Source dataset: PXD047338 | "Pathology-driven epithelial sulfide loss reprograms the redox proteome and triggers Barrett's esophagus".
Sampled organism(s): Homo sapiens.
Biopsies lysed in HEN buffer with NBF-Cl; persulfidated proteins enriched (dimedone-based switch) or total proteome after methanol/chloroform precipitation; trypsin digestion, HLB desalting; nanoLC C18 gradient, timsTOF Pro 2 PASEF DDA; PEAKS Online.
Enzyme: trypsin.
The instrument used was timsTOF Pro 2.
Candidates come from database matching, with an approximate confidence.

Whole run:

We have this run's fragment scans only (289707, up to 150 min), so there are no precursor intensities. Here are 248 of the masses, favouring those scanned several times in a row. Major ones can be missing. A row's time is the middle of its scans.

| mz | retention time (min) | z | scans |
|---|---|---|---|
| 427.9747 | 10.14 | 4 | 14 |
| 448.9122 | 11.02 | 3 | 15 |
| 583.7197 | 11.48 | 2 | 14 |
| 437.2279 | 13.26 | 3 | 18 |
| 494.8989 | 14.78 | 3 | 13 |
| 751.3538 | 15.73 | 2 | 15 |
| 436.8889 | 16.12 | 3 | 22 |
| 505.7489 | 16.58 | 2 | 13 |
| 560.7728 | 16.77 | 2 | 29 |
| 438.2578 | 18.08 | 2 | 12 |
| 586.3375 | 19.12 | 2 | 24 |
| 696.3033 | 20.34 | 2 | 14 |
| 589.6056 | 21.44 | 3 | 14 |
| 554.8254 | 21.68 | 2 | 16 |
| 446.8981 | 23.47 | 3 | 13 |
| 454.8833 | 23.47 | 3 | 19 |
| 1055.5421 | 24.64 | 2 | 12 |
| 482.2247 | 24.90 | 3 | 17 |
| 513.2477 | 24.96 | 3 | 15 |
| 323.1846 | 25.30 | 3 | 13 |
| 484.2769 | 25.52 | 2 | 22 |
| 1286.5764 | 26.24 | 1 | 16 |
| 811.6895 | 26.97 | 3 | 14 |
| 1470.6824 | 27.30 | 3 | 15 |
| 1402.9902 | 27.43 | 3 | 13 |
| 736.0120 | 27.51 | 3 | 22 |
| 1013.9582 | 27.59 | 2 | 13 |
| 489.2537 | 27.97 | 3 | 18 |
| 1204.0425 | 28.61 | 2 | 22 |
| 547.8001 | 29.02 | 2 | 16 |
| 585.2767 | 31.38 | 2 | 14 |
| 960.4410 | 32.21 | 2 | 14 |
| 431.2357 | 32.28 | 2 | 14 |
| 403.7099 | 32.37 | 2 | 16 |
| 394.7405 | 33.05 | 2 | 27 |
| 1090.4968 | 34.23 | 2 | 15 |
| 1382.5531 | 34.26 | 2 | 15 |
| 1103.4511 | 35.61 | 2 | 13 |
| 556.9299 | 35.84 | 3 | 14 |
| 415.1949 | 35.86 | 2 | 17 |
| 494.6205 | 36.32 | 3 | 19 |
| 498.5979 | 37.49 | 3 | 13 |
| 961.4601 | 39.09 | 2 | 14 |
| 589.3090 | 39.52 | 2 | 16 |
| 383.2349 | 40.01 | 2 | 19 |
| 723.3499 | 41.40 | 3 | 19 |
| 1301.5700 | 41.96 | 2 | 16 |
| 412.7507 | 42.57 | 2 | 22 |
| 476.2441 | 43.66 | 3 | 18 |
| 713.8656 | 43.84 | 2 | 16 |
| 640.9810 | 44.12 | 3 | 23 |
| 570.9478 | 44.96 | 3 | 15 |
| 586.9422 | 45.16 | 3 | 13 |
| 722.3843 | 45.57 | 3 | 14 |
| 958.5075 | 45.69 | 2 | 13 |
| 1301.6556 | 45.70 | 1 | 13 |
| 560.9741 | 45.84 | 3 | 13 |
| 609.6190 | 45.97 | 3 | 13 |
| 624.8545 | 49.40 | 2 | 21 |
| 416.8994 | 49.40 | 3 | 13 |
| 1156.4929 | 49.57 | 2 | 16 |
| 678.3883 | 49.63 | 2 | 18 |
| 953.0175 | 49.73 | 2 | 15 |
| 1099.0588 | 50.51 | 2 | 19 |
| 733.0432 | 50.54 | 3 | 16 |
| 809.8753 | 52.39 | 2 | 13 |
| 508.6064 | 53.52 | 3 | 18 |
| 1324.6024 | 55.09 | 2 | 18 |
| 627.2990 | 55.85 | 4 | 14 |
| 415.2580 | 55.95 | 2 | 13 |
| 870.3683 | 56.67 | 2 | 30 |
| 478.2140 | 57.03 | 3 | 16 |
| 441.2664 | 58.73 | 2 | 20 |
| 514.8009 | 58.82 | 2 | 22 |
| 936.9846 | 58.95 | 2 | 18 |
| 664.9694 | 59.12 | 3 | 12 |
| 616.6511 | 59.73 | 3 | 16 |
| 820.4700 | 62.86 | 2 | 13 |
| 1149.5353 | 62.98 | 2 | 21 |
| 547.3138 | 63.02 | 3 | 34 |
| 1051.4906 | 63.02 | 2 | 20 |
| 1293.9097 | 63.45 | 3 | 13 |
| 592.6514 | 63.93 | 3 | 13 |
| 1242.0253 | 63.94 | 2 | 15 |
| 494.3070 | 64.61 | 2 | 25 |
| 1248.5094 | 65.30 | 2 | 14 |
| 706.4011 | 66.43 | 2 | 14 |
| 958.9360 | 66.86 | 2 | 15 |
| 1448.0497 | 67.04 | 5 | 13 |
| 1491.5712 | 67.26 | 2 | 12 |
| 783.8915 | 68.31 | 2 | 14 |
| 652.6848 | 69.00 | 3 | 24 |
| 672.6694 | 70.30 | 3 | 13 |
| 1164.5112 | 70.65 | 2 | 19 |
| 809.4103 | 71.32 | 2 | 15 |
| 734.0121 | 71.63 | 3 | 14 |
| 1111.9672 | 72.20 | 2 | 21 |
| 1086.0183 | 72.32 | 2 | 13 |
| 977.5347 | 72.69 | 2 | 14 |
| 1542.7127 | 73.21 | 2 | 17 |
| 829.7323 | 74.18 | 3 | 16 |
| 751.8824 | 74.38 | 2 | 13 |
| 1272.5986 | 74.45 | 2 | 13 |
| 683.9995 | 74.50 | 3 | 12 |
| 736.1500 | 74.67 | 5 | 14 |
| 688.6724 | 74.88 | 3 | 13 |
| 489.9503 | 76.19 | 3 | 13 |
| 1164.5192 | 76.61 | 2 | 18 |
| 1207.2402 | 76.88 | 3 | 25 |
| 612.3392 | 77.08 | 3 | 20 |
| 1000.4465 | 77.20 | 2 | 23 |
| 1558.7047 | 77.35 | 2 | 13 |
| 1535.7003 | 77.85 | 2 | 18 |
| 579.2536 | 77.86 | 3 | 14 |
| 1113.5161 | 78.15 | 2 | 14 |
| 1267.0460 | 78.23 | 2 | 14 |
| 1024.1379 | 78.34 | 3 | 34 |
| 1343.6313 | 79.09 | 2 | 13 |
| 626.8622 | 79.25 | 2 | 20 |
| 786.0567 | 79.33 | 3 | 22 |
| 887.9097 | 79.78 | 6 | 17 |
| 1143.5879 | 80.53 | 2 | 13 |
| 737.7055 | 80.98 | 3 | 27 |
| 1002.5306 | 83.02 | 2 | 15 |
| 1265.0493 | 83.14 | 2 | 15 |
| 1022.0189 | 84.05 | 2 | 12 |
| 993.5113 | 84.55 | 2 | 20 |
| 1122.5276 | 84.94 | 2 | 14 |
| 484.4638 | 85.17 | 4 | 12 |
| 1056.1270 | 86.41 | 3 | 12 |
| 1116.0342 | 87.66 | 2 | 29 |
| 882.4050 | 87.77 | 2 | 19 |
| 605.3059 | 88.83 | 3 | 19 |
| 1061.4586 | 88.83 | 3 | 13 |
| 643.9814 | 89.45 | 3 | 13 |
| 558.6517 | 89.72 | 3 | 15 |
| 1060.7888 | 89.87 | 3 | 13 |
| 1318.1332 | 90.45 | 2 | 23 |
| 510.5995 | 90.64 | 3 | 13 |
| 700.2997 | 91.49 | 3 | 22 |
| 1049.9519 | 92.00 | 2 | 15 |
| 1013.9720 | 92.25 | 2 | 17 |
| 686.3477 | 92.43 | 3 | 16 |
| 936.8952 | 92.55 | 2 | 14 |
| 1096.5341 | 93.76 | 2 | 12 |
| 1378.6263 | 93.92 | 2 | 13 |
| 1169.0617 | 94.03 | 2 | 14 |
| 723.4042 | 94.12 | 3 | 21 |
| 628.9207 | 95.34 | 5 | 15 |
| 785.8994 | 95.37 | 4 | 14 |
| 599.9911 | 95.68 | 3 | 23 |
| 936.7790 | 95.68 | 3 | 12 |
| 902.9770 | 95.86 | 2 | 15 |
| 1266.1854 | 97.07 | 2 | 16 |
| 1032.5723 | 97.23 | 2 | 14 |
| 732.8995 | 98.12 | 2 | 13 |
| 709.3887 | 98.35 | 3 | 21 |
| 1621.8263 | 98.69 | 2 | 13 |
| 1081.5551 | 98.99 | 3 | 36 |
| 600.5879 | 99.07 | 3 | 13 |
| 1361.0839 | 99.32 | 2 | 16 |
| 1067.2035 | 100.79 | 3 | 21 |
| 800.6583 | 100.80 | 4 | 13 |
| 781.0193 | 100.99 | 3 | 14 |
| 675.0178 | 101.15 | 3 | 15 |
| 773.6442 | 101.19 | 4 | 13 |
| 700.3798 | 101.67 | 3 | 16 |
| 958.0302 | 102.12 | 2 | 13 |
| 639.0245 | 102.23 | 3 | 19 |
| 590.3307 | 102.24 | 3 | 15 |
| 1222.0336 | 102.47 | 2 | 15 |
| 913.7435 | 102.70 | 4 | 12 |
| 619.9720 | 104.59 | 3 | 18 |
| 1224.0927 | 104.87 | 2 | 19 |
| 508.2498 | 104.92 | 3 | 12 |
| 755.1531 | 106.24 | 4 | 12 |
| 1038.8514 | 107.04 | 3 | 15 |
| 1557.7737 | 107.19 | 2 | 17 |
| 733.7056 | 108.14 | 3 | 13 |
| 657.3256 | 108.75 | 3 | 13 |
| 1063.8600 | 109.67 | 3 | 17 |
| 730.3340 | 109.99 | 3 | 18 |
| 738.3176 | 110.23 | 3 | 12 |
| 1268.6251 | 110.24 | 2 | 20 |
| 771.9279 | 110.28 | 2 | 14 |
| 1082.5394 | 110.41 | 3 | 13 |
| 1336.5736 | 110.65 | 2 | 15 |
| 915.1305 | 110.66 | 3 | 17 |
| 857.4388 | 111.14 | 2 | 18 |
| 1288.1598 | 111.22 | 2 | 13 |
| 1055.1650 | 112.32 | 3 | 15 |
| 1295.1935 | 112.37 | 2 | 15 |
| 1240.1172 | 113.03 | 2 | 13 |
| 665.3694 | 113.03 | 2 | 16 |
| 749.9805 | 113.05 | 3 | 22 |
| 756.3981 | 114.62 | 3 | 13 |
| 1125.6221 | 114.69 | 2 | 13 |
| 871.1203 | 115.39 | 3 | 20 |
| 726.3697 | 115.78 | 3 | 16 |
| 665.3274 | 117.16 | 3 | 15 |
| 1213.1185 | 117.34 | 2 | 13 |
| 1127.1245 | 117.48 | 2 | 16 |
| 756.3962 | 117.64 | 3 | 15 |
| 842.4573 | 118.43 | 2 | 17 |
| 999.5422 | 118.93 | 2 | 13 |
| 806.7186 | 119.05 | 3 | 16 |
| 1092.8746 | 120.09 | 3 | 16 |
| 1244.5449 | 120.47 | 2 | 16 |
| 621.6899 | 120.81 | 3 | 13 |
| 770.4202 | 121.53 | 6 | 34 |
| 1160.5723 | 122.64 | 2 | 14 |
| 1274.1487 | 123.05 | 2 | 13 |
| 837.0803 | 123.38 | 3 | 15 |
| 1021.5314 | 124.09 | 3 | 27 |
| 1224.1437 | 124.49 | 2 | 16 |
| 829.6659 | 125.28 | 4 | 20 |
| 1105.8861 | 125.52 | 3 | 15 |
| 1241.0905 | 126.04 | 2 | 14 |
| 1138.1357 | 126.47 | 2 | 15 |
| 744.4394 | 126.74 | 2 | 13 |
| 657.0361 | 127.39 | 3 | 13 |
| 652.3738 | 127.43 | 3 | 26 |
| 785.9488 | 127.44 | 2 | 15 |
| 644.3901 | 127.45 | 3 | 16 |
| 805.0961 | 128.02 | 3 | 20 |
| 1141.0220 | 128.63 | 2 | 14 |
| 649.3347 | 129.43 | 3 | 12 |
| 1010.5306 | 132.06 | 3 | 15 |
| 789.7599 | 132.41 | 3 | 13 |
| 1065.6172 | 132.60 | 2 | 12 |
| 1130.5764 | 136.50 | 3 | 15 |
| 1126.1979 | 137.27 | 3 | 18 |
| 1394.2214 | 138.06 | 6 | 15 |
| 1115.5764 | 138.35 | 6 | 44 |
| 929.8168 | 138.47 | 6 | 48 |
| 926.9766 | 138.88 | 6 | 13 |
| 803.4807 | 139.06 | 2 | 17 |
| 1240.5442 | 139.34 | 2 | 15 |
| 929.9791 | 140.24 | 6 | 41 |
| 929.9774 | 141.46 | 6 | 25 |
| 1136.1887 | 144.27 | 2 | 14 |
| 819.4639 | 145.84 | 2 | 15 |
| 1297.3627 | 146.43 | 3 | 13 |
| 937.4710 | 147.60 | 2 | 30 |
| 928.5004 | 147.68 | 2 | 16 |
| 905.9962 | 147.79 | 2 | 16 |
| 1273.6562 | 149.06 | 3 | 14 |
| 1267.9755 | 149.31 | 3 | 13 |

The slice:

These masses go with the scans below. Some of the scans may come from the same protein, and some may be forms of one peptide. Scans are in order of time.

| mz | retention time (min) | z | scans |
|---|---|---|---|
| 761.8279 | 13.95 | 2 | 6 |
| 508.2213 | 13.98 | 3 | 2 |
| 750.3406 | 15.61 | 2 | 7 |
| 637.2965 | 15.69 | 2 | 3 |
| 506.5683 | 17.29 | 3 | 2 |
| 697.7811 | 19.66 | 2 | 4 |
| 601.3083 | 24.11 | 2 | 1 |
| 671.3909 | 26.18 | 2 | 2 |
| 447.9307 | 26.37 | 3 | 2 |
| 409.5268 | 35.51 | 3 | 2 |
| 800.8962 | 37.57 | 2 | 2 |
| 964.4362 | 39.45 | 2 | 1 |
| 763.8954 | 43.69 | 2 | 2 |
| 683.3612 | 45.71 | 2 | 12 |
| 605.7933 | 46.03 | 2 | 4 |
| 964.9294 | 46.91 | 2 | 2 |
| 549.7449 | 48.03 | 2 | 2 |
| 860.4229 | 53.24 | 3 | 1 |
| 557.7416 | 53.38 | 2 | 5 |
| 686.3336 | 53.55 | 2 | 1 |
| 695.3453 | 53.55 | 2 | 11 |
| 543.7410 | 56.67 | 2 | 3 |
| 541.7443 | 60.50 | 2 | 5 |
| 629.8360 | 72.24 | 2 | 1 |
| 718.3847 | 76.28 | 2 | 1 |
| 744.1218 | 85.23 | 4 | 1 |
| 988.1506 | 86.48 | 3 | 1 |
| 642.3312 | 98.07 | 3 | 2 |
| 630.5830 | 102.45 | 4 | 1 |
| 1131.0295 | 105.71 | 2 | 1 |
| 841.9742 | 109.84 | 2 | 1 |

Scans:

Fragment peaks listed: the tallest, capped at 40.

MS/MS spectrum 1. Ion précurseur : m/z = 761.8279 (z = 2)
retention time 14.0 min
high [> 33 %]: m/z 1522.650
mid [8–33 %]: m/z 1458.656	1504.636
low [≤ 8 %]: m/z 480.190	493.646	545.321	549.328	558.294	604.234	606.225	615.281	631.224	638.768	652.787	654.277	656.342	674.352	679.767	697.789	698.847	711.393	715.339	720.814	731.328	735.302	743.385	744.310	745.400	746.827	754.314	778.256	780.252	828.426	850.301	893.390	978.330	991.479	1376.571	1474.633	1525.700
Interpreted peaks:
- 545.32: y4
- 631.22: b5
- 654.28: y10 2+
- 656.34: y5-H2O
- 674.35: y5
- 679.77: b11-H2O 2+
- 745.40: y6
- 778.26: b6
- 828.43: y7-CH4SO
- 978.33: b8
- 991.48: y8
- 1376.57: b11
Top hit: SQYEVM[Oxidation]AEQNRK, carrying an aluminium ion in place of three protons (+23.958 Da) at an undetermined site
Reliability: 0.40
Next best: anything else [0.60]
From: Keratin, type I cytoskeletal 19 (KRT19, P08727) (or a close relative), if the peptide is right

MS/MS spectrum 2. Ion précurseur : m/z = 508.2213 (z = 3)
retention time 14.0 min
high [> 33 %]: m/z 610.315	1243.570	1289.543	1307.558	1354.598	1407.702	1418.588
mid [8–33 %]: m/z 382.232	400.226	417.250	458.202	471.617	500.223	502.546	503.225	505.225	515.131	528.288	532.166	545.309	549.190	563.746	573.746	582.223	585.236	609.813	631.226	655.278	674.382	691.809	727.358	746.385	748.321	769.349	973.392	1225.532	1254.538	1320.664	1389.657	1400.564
Interpreted peaks:
- 400.23: y3-NH3
- 417.25: y3
- 502.55: precursor-NH3 3+
- 515.13: b4-NH3
- 528.29: y4-NH3
- 532.17: b4
- 545.31: y4
- 563.75: y9-H2O 2+
- 631.23: b5
- 1289.54: y10-H2O
- 1307.56: y10
- 1418.59: y11-NH3
Top hit: SQYEVM[Oxidation]AEQNRK and an aluminium ion in place of three protons (+23.958 Da), position not fixed by the fragments
Reliability: 0.40
Next best: anything else [0.60]
From: Keratin, type I cytoskeletal 19 (KRT19, P08727) (or a close relative), if the peptide is right

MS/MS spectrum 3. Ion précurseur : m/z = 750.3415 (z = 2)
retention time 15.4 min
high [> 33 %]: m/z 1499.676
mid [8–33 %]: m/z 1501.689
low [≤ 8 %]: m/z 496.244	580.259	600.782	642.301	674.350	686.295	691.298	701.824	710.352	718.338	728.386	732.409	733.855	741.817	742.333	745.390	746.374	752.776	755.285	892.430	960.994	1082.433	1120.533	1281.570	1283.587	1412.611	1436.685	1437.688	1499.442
Interpreted peaks:
- 496.24: y8 2+
- 642.30: y10 2+
- 674.35: y5
- 718.34: precursor-CH4SO 2+
- 741.82: precursor-NH3 2+
- 745.39: y6
- 755.29: b6
- 892.43: y7
- 1120.53: y9
- 1283.59: y10
- 1499.68: precursor
Top hit: SQ[Deamidated]YEVM[Oxidation]AEQNRK
Reliability: 0.75
Next best: SQYEVM[Oxidation]AEQNRK with an M+1 precursor [0.10]
From: Keratin, type I cytoskeletal 19 (KRT19, P08727) (or a close relative)

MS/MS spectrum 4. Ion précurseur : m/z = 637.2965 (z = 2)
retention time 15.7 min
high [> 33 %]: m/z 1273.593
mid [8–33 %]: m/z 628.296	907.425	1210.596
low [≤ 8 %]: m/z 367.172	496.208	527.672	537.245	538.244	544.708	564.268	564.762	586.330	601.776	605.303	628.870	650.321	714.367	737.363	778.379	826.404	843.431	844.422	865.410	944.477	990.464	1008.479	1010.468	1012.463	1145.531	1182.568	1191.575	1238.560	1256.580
Interpreted peaks:
- 367.17: b4
- 496.21: b5
- 537.25: y4
- 564.27: y9-H2O 2+
- 564.76: y9-NH3 2+
- 586.33: y5-CH4SO
- 601.78: y10 2+
- 605.30: precursor-CH4SO 2+
- 628.30: precursor-H2O 2+
- 650.32: y5
- 737.36: b7
- 778.38: y6
- 843.43: y7-CH4SO
- 865.41: b8
- 907.43: y7
- 944.48: y8-CH4SO
- 990.46: y8-H2O
- 1008.48: y8
- 1012.46: b9
- 1145.53: y9
- 1273.59: precursor
Top hit: AGHTEQLQM[Oxidation]SR
Reliability: 0.99
From: Keratin, type I cytoskeletal 19 (KRT19, P08727) (or a close relative)

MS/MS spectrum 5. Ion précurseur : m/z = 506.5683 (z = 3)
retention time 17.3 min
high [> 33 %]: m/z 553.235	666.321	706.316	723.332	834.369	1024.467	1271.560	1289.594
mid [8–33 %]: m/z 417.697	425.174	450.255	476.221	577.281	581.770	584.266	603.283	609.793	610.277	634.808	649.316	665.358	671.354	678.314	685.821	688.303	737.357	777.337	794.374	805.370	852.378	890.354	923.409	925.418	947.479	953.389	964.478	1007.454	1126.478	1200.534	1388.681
Interpreted peaks:
- 417.70: b8-H2O 2+
- 425.17: y3
- 476.22: b5-H2O
- 553.24: y4
- 577.28: b6-H2O
- 666.32: y5
- 685.82: y12-H2O 2+
- 706.32: b7-H2O
- 777.34: y6-NH3
- 794.37: y6
- 834.37: b8-H2O
- 852.38: b8
- 923.41: y7
- 1007.45: y8-NH3
- 1024.47: y8
- 1200.53: y10-H2O
- 1271.56: y11-H2O
- 1289.59: y11
Top hit: EVAGHTEQLQM[Dioxidation]SR
Reliability: 0.90
From: Keratin, type I cytoskeletal 19 (KRT19, P08727) (or a close relative)

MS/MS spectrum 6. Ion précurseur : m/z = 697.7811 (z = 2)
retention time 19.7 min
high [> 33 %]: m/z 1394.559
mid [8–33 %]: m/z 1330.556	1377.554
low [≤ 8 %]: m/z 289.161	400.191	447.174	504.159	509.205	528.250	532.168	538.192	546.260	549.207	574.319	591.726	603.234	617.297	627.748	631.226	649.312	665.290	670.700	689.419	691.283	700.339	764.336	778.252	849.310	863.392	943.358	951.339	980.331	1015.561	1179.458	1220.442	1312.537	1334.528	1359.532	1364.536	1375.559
Interpreted peaks:
- 289.16: y2
- 400.19: y3-NH3
- 528.25: y4-H2O
- 532.17: b4
- 546.26: y4
- 603.23: a5
- 617.30: y5
- 631.23: b5
- 764.34: y6
- 778.25: b6
- 849.31: b7
- 863.39: y7
- 1179.46: y9
- 1220.44: b10
- 1394.56: precursor
Top hit: SQYEVM[Oxidation]AEQNR with an aluminium ion in place of three protons (+23.958 Da); the site is not settled
Reliability: 0.90
From: Keratin, type I cytoskeletal 19 (KRT19, P08727) (or a close relative)

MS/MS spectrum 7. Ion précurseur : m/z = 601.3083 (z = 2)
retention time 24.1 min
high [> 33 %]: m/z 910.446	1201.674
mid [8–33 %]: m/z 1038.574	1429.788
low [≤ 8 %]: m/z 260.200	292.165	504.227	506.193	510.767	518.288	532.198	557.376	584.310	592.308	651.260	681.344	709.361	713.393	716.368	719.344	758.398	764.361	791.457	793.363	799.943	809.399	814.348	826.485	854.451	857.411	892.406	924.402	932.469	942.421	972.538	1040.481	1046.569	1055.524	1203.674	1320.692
Interpreted peaks:
- 260.20: y2
- 292.17: b2
- 510.77: y8-H2O 2+
- 518.29: y4
- 592.31: precursor-H2O 2+
- 681.34: y5
- 809.40: y6
- 910.45: y7
- 924.40: b7-H2O
- 942.42: b7
- 1055.52: b8
Top hit: YKTQYEELK
Reliability: 0.99
From: Nucleoprotein TPR (TPR, P12270)

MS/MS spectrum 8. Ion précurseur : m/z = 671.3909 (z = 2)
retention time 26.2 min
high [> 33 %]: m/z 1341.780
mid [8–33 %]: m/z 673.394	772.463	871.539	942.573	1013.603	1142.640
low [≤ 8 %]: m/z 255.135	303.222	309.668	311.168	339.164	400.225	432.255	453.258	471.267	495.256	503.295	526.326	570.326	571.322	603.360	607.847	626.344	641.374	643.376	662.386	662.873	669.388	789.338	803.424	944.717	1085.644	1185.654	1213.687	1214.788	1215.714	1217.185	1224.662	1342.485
Interpreted peaks:
- 311.17: b3-H2O
- 400.23: b4
- 432.26: y3
- 503.30: y4
- 570.33: b6
- 662.39: precursor-H2O 2+
- 662.87: precursor-NH3 2+
- 669.39: b7
- 673.39: y6
- 772.46: y7
- 871.54: y8
- 942.57: y9
- 1013.60: y10
- 1142.64: y11
- 1213.69: y12
- 1341.78: precursor
Top hit: KAEAAVVAVAEKR
Reliability: 0.99
From: Selenoprotein H (SELENOH, Q8IZQ5)

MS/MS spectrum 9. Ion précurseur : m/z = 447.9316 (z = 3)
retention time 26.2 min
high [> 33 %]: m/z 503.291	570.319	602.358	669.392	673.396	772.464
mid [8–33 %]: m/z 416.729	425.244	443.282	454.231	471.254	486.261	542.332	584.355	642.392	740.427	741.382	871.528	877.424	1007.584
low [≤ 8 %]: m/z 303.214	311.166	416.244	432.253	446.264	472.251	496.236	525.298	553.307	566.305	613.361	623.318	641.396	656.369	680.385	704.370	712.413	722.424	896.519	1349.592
Same neutral mass as scan 8, in a different charge state and at about the same time. The peaks in common include scan 8's b6, b7, y3, y4, y6, y7 and y8.
Interpreted peaks:
- 303.21: y2
- 311.17: b3-H2O
- 432.25: y3
- 454.23: b5-NH3
- 471.25: b5
- 486.26: y4-NH3
- 503.29: y4
- 570.32: b6
- 584.36: y5-H2O
- 602.36: y5
- 641.40: a7
- 656.37: y6-NH3
- 669.39: b7
- 673.40: y6
- 722.42: b8-H2O
- 740.43: b8
- 772.46: y7
- 871.53: y8
Top hit: KAEAAVVAVAEKR
Reliability: 0.99
From: Selenoprotein H (SELENOH, Q8IZQ5)

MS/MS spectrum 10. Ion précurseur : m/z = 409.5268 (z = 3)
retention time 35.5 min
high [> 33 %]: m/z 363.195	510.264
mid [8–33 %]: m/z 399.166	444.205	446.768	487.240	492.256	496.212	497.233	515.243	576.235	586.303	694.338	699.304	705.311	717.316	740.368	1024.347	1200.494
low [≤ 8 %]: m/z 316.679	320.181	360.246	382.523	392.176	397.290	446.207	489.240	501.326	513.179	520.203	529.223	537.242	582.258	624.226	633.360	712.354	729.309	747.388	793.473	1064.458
Interpreted peaks:
- 363.20: y3
- 444.21: b4
- 492.26: y4-H2O
- 497.23: b5-H2O
- 510.26: y4
- 515.24: b5
- 699.30: b6-H2O
- 717.32: b6
Top hit: KDAEAW[Oxidation]FTSR
Reliability: 0.40
Next best: anything else [0.60]
From: Keratin, type I cytoskeletal 19 (KRT19, P08727) (or a close relative), if the peptide is right

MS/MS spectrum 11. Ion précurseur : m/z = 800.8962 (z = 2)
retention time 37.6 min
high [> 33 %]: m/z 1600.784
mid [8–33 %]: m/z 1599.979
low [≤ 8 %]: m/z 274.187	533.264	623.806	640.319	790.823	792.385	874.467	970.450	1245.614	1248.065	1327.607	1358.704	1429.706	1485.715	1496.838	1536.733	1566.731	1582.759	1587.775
Interpreted peaks:
- 274.19: y2
- 792.39: precursor-NH3 2+
- 874.47: y7
- 970.45: b9
- 1245.61: y10
- 1327.61: b12
- 1358.70: y11
- 1429.71: y12
- 1600.78: precursor
Top hit: NGALDQQKDELDVR
Reliability: 0.90
From: Nucleoprotein TPR (TPR, P12270)

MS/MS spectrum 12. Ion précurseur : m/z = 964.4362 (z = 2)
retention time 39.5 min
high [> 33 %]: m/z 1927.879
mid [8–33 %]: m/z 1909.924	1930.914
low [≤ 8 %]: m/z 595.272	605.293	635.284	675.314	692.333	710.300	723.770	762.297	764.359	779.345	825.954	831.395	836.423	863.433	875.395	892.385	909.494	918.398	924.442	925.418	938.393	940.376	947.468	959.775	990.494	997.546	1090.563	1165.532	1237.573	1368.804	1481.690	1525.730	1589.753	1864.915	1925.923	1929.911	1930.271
Interpreted peaks:
- 605.29: y5
- 675.31: y6-NH3
- 692.33: y6
- 710.30: b6
- 831.40: y15-H2O 2+
- 938.39: b8
- 990.49: y9
- 1165.53: b10
- 1927.88: precursor
Top hit: [Gln->pyro-Glu]-QHLSNM[Oxidation]EVQVASQSSQR
Reliability: 0.90
From: Nucleoprotein TPR (TPR, P12270)

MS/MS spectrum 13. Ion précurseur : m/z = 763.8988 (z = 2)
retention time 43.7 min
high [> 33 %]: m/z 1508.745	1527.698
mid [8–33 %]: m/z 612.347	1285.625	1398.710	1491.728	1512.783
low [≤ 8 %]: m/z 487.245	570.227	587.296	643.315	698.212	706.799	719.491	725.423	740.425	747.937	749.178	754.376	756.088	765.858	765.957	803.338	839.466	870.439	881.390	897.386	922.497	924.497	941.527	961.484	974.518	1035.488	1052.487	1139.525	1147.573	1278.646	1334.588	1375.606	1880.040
Interpreted peaks:
- 612.35: y5
- 643.32: y11 2+
- 725.42: y6
- 839.47: y7
- 922.50: y8-H2O
- 1052.49: b9
- 1147.57: b10-H2O
- 1285.63: y11
- 1398.71: y12
Top hit: QLDTETNLHLNTK
Reliability: 0.90
From: Nucleoprotein TPR (TPR, P12270)

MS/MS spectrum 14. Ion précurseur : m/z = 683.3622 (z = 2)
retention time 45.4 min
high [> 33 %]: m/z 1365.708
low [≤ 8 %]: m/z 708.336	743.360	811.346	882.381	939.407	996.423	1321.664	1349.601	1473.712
Interpreted peaks:
- 743.36: b6
- 1365.71: precursor
Top hit: SRLEQEIATYR
Reliability: 0.60
Next best: anything else [0.40]
From: Keratin, type I cytoskeletal 19 (KRT19, P08727) (or a close relative), if the peptide is right

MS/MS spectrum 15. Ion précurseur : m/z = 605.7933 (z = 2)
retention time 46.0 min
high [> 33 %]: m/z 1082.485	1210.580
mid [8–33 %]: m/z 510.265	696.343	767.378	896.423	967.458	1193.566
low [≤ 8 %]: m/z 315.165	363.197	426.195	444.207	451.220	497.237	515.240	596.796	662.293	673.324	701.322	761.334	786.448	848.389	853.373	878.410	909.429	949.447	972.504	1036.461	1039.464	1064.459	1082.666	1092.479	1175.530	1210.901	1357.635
Interpreted peaks:
- 315.17: b3
- 363.20: y3
- 426.20: b4-H2O
- 444.21: b4
- 497.24: b5-H2O
- 510.27: y4
- 515.24: b5
- 673.32: a6
- 696.34: y5
- 701.32: b6
- 767.38: y6
- 848.39: b7
- 878.41: y7-H2O
- 896.42: y7
- 967.46: y8
- 1036.46: b9
- 1082.49: y9
- 1210.58: precursor
Top hit: KDAEAWFTSR
Reliability: 0.99
From: Keratin, type I cytoskeletal 19 (KRT19, P08727) (or a close relative)

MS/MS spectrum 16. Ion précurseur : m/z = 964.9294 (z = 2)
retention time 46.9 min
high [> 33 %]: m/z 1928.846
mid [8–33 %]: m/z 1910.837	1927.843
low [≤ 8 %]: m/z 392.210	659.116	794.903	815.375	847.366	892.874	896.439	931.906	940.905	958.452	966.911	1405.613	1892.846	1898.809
Interpreted peaks:
- 392.21: y4
- 896.44: y8
- 1405.61: y12
- 1928.85: precursor
Top hit: SLLEGQEDHYNNLSASK and an aluminium ion in place of three protons (+23.958 Da), position not fixed by the fragments
Reliability: 0.40
Next best: anything else [0.60]
From: Keratin, type I cytoskeletal 19 (KRT19, P08727) (or a close relative), if the peptide is right

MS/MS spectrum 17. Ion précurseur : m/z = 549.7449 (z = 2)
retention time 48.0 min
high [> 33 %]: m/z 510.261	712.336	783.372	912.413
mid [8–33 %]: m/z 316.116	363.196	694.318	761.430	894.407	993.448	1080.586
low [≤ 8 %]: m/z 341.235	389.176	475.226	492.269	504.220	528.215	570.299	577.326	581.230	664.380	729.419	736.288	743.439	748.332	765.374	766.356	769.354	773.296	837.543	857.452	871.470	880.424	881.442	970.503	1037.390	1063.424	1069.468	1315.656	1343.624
Relative to scan 15, the neutral mass is about 112.10 Da lighter. Recurring here: scan 15's y3 and y4. Moved by the same mass: that scan's b7 to 736.29 (b6 here).
Interpreted peaks:
- 363.20: y3
- 510.26: y4
- 712.34: y5
- 736.29: b6
- 783.37: y6
- 894.41: y7-H2O
- 912.41: y7
Top hit: DAEAW[Oxidation]FTSR
Reliability: 0.90
From: Keratin, type I cytoskeletal 19 (KRT19, P08727) (or a close relative)

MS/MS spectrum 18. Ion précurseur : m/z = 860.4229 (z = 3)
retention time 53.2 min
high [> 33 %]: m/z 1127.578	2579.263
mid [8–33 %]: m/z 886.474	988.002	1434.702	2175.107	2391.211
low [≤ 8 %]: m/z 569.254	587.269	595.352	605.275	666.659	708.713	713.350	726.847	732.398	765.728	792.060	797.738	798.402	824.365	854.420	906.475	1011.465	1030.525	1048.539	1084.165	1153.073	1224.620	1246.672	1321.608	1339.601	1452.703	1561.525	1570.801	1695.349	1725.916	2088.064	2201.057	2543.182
Interpreted peaks:
- 587.27: b6-H2O
- 605.28: b6
- 726.85: b14 2+
- 732.40: y6
- 854.42: precursor-H2O 3+
- 886.47: y8
- 906.48: y18 2+
- 988.00: y19 2+
- 1011.47: b9
- 1030.53: y10
- 1127.58: y11
- 1321.61: b13-H2O
- 1339.60: b13
- 1452.70: b14
- 2088.06: y20
- 2175.11: y21
- 2391.21: y23
- 2579.26: precursor
Top hit: TSSESIYSRPGSSIPGSPGHTIYAK
Reliability: 0.99
From: Actin-binding LIM protein 1 (ABLIM1, O14639)

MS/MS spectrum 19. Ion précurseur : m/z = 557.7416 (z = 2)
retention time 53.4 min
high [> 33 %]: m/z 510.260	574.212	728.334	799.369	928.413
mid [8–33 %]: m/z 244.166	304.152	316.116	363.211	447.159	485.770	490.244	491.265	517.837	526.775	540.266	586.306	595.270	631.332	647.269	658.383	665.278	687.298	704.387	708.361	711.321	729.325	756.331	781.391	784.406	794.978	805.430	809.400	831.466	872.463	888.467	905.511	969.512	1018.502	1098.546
Relative to scan 17, this peptide measures about 15.99 Da heavier. The peaks in common include that scan's y4. Shifted by that mass: scan 17's y5 to 728.33, y6 to 799.37, y7 to 928.41.
Interpreted peaks:
- 316.12: b3
- 510.26: y4
- 728.33: y5
- 799.37: y6
- 928.41: y7
Top hit: DAEAW[Dioxidation]FTSR
Reliability: 0.90
From: Keratin, type I cytoskeletal 19 (KRT19, P08727) (or a close relative)

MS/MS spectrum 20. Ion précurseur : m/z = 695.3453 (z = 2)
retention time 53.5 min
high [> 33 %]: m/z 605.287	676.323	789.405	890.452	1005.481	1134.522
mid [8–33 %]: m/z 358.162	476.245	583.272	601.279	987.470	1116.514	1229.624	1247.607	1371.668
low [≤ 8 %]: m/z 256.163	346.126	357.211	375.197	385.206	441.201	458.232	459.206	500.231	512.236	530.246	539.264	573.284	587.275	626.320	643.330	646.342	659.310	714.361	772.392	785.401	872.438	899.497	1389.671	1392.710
Interpreted peaks:
- 256.16: b3
- 357.21: a4
- 358.16: LED internal
- 375.20: y3
- 385.21: b4
- 458.23: y4-H2O
- 459.21: LEDT internal
- 476.25: y4
- 500.23: b5
- 573.28: a6
- 583.27: b6-H2O
- 587.28: y5-H2O
- 601.28: b6
- 605.29: y5
- 676.32: y6
- 714.36: b7
- 785.40: b8
- 789.41: y7
- 872.44: y8-H2O
- 890.45: y8
- 987.47: y9-H2O
- 1005.48: y9
- 1116.51: y10-H2O
- 1134.52: y10
- 1247.61: y11
- 1389.67: precursor
Top hit: AALEDTLAETEAR
Reliability: 0.99
From: Keratin, type I cytoskeletal 19 (KRT19, P08727) (or a close relative)

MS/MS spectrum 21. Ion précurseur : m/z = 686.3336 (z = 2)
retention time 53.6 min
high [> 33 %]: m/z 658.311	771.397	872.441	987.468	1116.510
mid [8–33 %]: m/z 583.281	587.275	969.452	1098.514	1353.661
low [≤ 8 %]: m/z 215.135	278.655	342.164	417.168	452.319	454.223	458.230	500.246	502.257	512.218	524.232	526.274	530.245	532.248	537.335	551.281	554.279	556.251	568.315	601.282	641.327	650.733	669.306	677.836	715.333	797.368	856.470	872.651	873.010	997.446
Against scan 20, the neutral mass is about 18.02 Da lighter. Shared peaks include scan 20's b6. Moved by the same mass: scan 20's y4 to 458.23, y5 to 587.28, y6 to 658.31, y7 to 771.40, y8 to 872.44.
Interpreted peaks:
- 458.23: y4
- 587.28: y5
- 601.28: b6
- 658.31: y6
- 771.40: y7
- 872.44: y8
- 969.45: y9-H2O
- 987.47: y9
- 1116.51: y10
Top hit: AALEDTLAET[Dehydrated]EAR
Reliability: 0.50
Next best: AALEDTLAETE[Dehydrated]AR [0.30]; AALEDTLAE[Dehydrated]TEAR [0.05]
From: Keratin, type I cytoskeletal 19 (KRT19, P08727) (or a close relative)

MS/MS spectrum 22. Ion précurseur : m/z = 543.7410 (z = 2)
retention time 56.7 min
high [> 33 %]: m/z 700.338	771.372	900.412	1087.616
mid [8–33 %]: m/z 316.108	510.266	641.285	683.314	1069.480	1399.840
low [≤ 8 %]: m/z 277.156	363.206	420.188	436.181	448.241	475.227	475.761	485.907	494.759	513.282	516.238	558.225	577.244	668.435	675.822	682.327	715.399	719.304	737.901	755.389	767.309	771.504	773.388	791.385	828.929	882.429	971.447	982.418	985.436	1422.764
Against scan 17, this peptide measures about 12.01 Da lighter. The peaks in common include that scan's y4. Moved by the same mass: that scan's y5 to 700.34, y6 to 771.37, y7 to 900.41.
Interpreted peaks:
- 316.11: b3
- 510.27: y4
- 682.33: y5-H2O
- 683.31: y5-NH3
- 700.34: y5
- 771.37: y6
- 900.41: y7
- 971.45: y8
Top hit: DAEAW[Trp->Kynurenin]FTSR
Reliability: 0.90
From: Keratin, type I cytoskeletal 19 (KRT19, P08727) (or a close relative)

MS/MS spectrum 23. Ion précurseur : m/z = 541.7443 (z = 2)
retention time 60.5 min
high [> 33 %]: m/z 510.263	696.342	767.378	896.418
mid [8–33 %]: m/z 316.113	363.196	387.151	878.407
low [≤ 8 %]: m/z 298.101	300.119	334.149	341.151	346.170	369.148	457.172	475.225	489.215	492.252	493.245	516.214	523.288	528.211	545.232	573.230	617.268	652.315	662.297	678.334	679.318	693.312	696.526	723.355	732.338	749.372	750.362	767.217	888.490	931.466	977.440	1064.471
Against scan 22, this peptide measures about 3.99 Da lighter. Recurring here: that scan's b3 and y4. Shifted by that mass: scan 22's y5 to 696.34, y6 to 767.38, y7 to 896.42.
Interpreted peaks:
- 298.10: b3-H2O
- 316.11: b3
- 346.17: y3-NH3
- 363.20: y3
- 387.15: b4
- 475.23: y8-H2O 2+
- 492.25: y4-H2O
- 510.26: y4
- 545.23: a5
- 573.23: b5
- 678.33: y5-H2O
- 679.32: y5-NH3
- 696.34: y5
- 749.37: y6-H2O
- 767.38: y6
- 878.41: y7-H2O
- 896.42: y7
Top hit: DAEAWFTSR
Reliability: 0.99
From: Keratin, type I cytoskeletal 19 (KRT19, P08727) (or a close relative)

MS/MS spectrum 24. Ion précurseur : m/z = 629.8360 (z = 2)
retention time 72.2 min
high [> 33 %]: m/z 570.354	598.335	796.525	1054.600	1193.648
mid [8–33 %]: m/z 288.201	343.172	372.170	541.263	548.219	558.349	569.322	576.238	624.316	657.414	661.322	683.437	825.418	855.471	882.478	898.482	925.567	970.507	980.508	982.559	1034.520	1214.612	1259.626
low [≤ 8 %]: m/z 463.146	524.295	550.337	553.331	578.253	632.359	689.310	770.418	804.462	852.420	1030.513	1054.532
Interpreted peaks:
- 372.17: EEL internal
- 463.15: b4
- 553.33: y5-NH3
- 570.35: y5
- 576.24: b5
- 683.44: y6
- 689.31: b6
- 796.53: y7
- 925.57: y8
- 980.51: b9-H2O
- 1054.60: y9
Top hit: GM[Oxidation]EELIPLVNK
Reliability: 0.99
From: Dynamin-2 (DNM2, P50570)

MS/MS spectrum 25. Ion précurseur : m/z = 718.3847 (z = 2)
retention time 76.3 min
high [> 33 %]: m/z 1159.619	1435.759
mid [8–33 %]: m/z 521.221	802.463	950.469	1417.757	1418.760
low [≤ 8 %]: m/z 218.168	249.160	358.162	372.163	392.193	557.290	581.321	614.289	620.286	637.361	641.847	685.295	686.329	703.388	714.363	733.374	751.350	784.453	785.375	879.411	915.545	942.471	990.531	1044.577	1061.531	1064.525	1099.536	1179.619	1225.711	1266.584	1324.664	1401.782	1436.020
Interpreted peaks:
- 249.16: a2
- 358.16: LDE internal
- 521.22: b4
- 557.29: y5-H2O
- 703.39: y6
- 733.37: b6
- 784.45: y7-H2O
- 802.46: y7
- 915.55: y8
- 1044.58: y9
- 1159.62: y10
- 1435.76: precursor
Top hit: YLDEIVKEVEAK
Reliability: 0.99
From: Nucleoprotein TPR (TPR, P12270)

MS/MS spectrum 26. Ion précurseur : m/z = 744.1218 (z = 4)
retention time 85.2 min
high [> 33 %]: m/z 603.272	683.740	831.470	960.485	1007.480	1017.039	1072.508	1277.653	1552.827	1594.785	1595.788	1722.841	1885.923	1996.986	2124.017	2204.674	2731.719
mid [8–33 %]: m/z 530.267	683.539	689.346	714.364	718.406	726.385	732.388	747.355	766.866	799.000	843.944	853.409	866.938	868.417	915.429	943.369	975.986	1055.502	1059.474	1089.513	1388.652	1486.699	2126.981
Interpreted peaks:
- 714.36: b7-H2O
- 718.41: y6
- 732.39: b7
- 831.47: b8
- 853.41: y15-NH3 2+
- 960.49: b9
- 1007.48: y17 2+
- 1055.50: b19-NH3 2+
- 1277.65: y11
- 1594.79: y14
- 1595.79: y14 iso1
- 1722.84: y15
- 1885.92: y16
- 1996.99: y17-NH3
Top hit: LKTSTSNVEQYQAM[Oxidation]VTSLEESLNKEK
Reliability: 0.90
From: Nucleoprotein TPR (TPR, P12270)

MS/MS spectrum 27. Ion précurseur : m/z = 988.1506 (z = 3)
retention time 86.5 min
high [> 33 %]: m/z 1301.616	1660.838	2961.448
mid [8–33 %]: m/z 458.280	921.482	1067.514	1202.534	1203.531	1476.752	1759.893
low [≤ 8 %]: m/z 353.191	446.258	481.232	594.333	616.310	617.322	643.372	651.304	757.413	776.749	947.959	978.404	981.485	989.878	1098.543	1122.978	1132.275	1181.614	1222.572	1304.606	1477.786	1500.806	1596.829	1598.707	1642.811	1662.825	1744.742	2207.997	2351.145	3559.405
Interpreted peaks: -
Top hit: not identified
A peptide near this m/z would explain some peaks: M[Oxidation]GQLGLGNQTDAVPSPAQIM[Oxidation]YNGQPITK, charge 3, m/z 987.82; its peaks: b6 616.31, y9 1067.51, b13 1301.62, y13 1476.75, y15 1660.84

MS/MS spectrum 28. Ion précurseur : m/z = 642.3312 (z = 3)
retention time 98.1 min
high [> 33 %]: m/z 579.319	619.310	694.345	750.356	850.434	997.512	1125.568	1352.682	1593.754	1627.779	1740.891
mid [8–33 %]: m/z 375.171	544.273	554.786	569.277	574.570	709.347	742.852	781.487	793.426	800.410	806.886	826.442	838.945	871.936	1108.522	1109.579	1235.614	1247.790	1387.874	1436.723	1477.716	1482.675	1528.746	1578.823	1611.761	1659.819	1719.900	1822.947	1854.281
Interpreted peaks:
- 579.32: y4
- 694.35: y5
- 750.36: y12 2+
- 793.43: y6
- 850.43: y7
- 997.51: y8
- 1108.52: y9-NH3
- 1125.57: y9
- 1235.61: y10-H2O
- 1352.68: y11
- 1482.68: y12-NH3
- 1627.78: y13
- 1740.89: y14
Top hit: ALLQM[Oxidation]VQQFGVDFEKR
Reliability: 0.99
From: Dynamin-2 (DNM2, P50570)

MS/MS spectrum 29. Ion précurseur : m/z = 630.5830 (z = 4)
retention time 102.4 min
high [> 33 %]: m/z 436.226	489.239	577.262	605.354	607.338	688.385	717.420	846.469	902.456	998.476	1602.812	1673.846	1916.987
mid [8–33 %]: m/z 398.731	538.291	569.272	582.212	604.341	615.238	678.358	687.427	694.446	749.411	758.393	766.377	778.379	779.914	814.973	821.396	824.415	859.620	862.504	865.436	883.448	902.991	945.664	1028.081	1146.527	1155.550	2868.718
Interpreted peaks:
- 577.26: b5
- 604.34: y5
- 717.42: y6
- 758.39: b14 2+
- 846.47: y7
- 1602.81: b15
- 1673.85: b16
Top hit: RGSFEVTLLRPDGSSAELWTGIK
Reliability: 0.90
From: Selenoprotein H (SELENOH, Q8IZQ5)

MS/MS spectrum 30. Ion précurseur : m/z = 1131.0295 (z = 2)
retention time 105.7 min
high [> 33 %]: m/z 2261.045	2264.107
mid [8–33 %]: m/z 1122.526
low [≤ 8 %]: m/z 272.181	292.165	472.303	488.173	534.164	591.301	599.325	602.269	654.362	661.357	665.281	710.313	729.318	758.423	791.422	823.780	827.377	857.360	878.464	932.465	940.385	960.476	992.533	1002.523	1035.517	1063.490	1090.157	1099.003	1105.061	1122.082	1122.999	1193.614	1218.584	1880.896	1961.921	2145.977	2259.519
Interpreted peaks:
- 534.16: b4-H2O
- 591.30: y5
- 729.32: b7-CH4SO
- 791.42: y7
- 878.46: y8
- 940.39: b8
- 1122.53: precursor-NH3 2+
- 1193.61: y11
- 2261.05: precursor
Top hit: M[Oxidation]EQM[Oxidation]LGAFQSDLSSISSEIR
Reliability: 0.90
From: Vacuolar protein sorting-associated protein 52 homolog (VPS52, Q8N1B4)

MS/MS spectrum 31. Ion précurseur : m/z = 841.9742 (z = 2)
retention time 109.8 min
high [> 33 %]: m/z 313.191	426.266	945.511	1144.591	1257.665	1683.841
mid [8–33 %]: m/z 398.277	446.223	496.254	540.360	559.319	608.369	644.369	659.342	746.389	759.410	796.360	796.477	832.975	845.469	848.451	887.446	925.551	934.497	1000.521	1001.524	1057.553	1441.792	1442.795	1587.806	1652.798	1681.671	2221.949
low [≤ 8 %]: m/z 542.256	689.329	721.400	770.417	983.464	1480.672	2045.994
Interpreted peaks:
- 313.19: b3
- 398.28: a4
- 426.27: b4
- 559.32: y5
- 608.37: b6-H2O
- 721.40: y14 2+
- 796.48: b8
- 832.98: precursor-H2O 2+
- 887.45: y8
- 925.55: b9
- 1000.52: y9
- 1001.52: y9 iso1
- 1057.55: y10
- 1144.59: y11
- 1257.67: y12
- 1441.79: y14
- 1442.80: y14 iso1
Top hit: IQALISGIEAQLGDVR
Reliability: 0.99
From: Keratin, type I cytoskeletal 19 (KRT19, P08727) (or a close relative)

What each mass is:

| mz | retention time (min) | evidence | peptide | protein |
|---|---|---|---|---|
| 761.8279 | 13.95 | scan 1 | SQYEVM[Oxidation]AEQNRK with an aluminium ion in place of three protons (+23.958 Da) (unlocalised) (only a guess) | KRT19 (or a close relative), if the peptide is right |
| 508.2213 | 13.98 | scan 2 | SQYEVM[Oxidation]AEQNRK plus an aluminium ion in place of three protons (+23.958 Da), site not determined (only a guess) | KRT19 (or a close relative), if the peptide is right |
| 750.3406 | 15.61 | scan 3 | SQ[Deamidated]YEVM[Oxidation]AEQNRK (uncertain) | KRT19 (or a close relative) |
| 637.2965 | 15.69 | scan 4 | AGHTEQLQM[Oxidation]SR | KRT19 (or a close relative) |
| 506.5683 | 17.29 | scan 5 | EVAGHTEQLQM[Dioxidation]SR | KRT19 (or a close relative) |
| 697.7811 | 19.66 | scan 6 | SQYEVM[Oxidation]AEQNR + an aluminium ion in place of three protons (+23.958 Da) (site open) | KRT19 (or a close relative) |
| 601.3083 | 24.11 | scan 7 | YKTQYEELK | TPR |
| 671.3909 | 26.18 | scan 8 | KAEAAVVAVAEKR | SELENOH |
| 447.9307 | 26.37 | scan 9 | KAEAAVVAVAEKR | SELENOH |
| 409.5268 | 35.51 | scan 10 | KDAEAW[Oxidation]FTSR (only a guess) | KRT19 (or a close relative), if the peptide is right |
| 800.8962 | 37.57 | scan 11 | NGALDQQKDELDVR | TPR |
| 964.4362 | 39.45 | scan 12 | [Gln->pyro-Glu]-QHLSNM[Oxidation]EVQVASQSSQR | TPR |
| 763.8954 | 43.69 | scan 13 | QLDTETNLHLNTK | TPR |
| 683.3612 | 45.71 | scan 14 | SRLEQEIATYR (uncertain) | KRT19 (or a close relative), if the peptide is right |
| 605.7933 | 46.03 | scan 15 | KDAEAWFTSR | KRT19 (or a close relative) |
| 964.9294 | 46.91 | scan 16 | SLLEGQEDHYNNLSASK plus an aluminium ion in place of three protons (+23.958 Da), site not determined (only a guess) | KRT19 (or a close relative), if the peptide is right |
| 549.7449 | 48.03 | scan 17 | DAEAW[Oxidation]FTSR | KRT19 (or a close relative) |
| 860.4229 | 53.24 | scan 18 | TSSESIYSRPGSSIPGSPGHTIYAK | ABLIM1 |
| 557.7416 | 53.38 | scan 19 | DAEAW[Dioxidation]FTSR | KRT19 (or a close relative) |
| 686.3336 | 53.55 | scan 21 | AALEDTLAET[Dehydrated]EAR (site uncertain) | KRT19 (or a close relative) |
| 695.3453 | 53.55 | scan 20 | AALEDTLAETEAR | KRT19 (or a close relative) |
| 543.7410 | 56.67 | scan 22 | DAEAW[Trp->Kynurenin]FTSR | KRT19 (or a close relative) |
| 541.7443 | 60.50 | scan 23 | DAEAWFTSR | KRT19 (or a close relative) |
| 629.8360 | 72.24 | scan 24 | GM[Oxidation]EELIPLVNK | DNM2 |
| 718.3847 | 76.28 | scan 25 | YLDEIVKEVEAK | TPR |
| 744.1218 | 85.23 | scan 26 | LKTSTSNVEQYQAM[Oxidation]VTSLEESLNKEK | TPR |
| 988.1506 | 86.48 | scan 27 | unknown | - |
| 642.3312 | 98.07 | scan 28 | ALLQM[Oxidation]VQQFGVDFEKR | DNM2 |
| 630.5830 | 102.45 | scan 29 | RGSFEVTLLRPDGSSAELWTGIK | SELENOH |
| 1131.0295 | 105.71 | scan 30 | M[Oxidation]EQM[Oxidation]LGAFQSDLSSISSEIR | VPS52 |
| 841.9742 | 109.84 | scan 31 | IQALISGIEAQLGDVR | KRT19 (or a close relative) |

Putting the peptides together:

- Scans 3, 4, 5, 6, 15, 17, 19, 20, 21, 22, 23 and 31: 8 peptides of Keratin, type I cytoskeletal 19 (KRT19, P08727). These scans cover residues 254-274, 281-293, 318-330 and 338-353 of its 400 residues. Scans 1, 2, 10, 14 and 16 may belong here too.
- Scans 7, 11, 12, 13, 25 and 26: 6 peptides of Nucleoprotein TPR (TPR, P12270). These scans cover residues 422-433, 879-891, 906-922, 955-980, 1441-1449 and 1585-1598 of its 2363 residues.
- Scans 8, 9 and 29: 2 peptides of Selenoprotein H (SELENOH, Q8IZQ5). These scans cover residues 9-21 and 76-98 of its 122 residues.
- Scans 24 and 28: 2 peptides of Dynamin-2 (DNM2, P50570). These scans cover residues 5-15 and 328-343 of its 870 residues.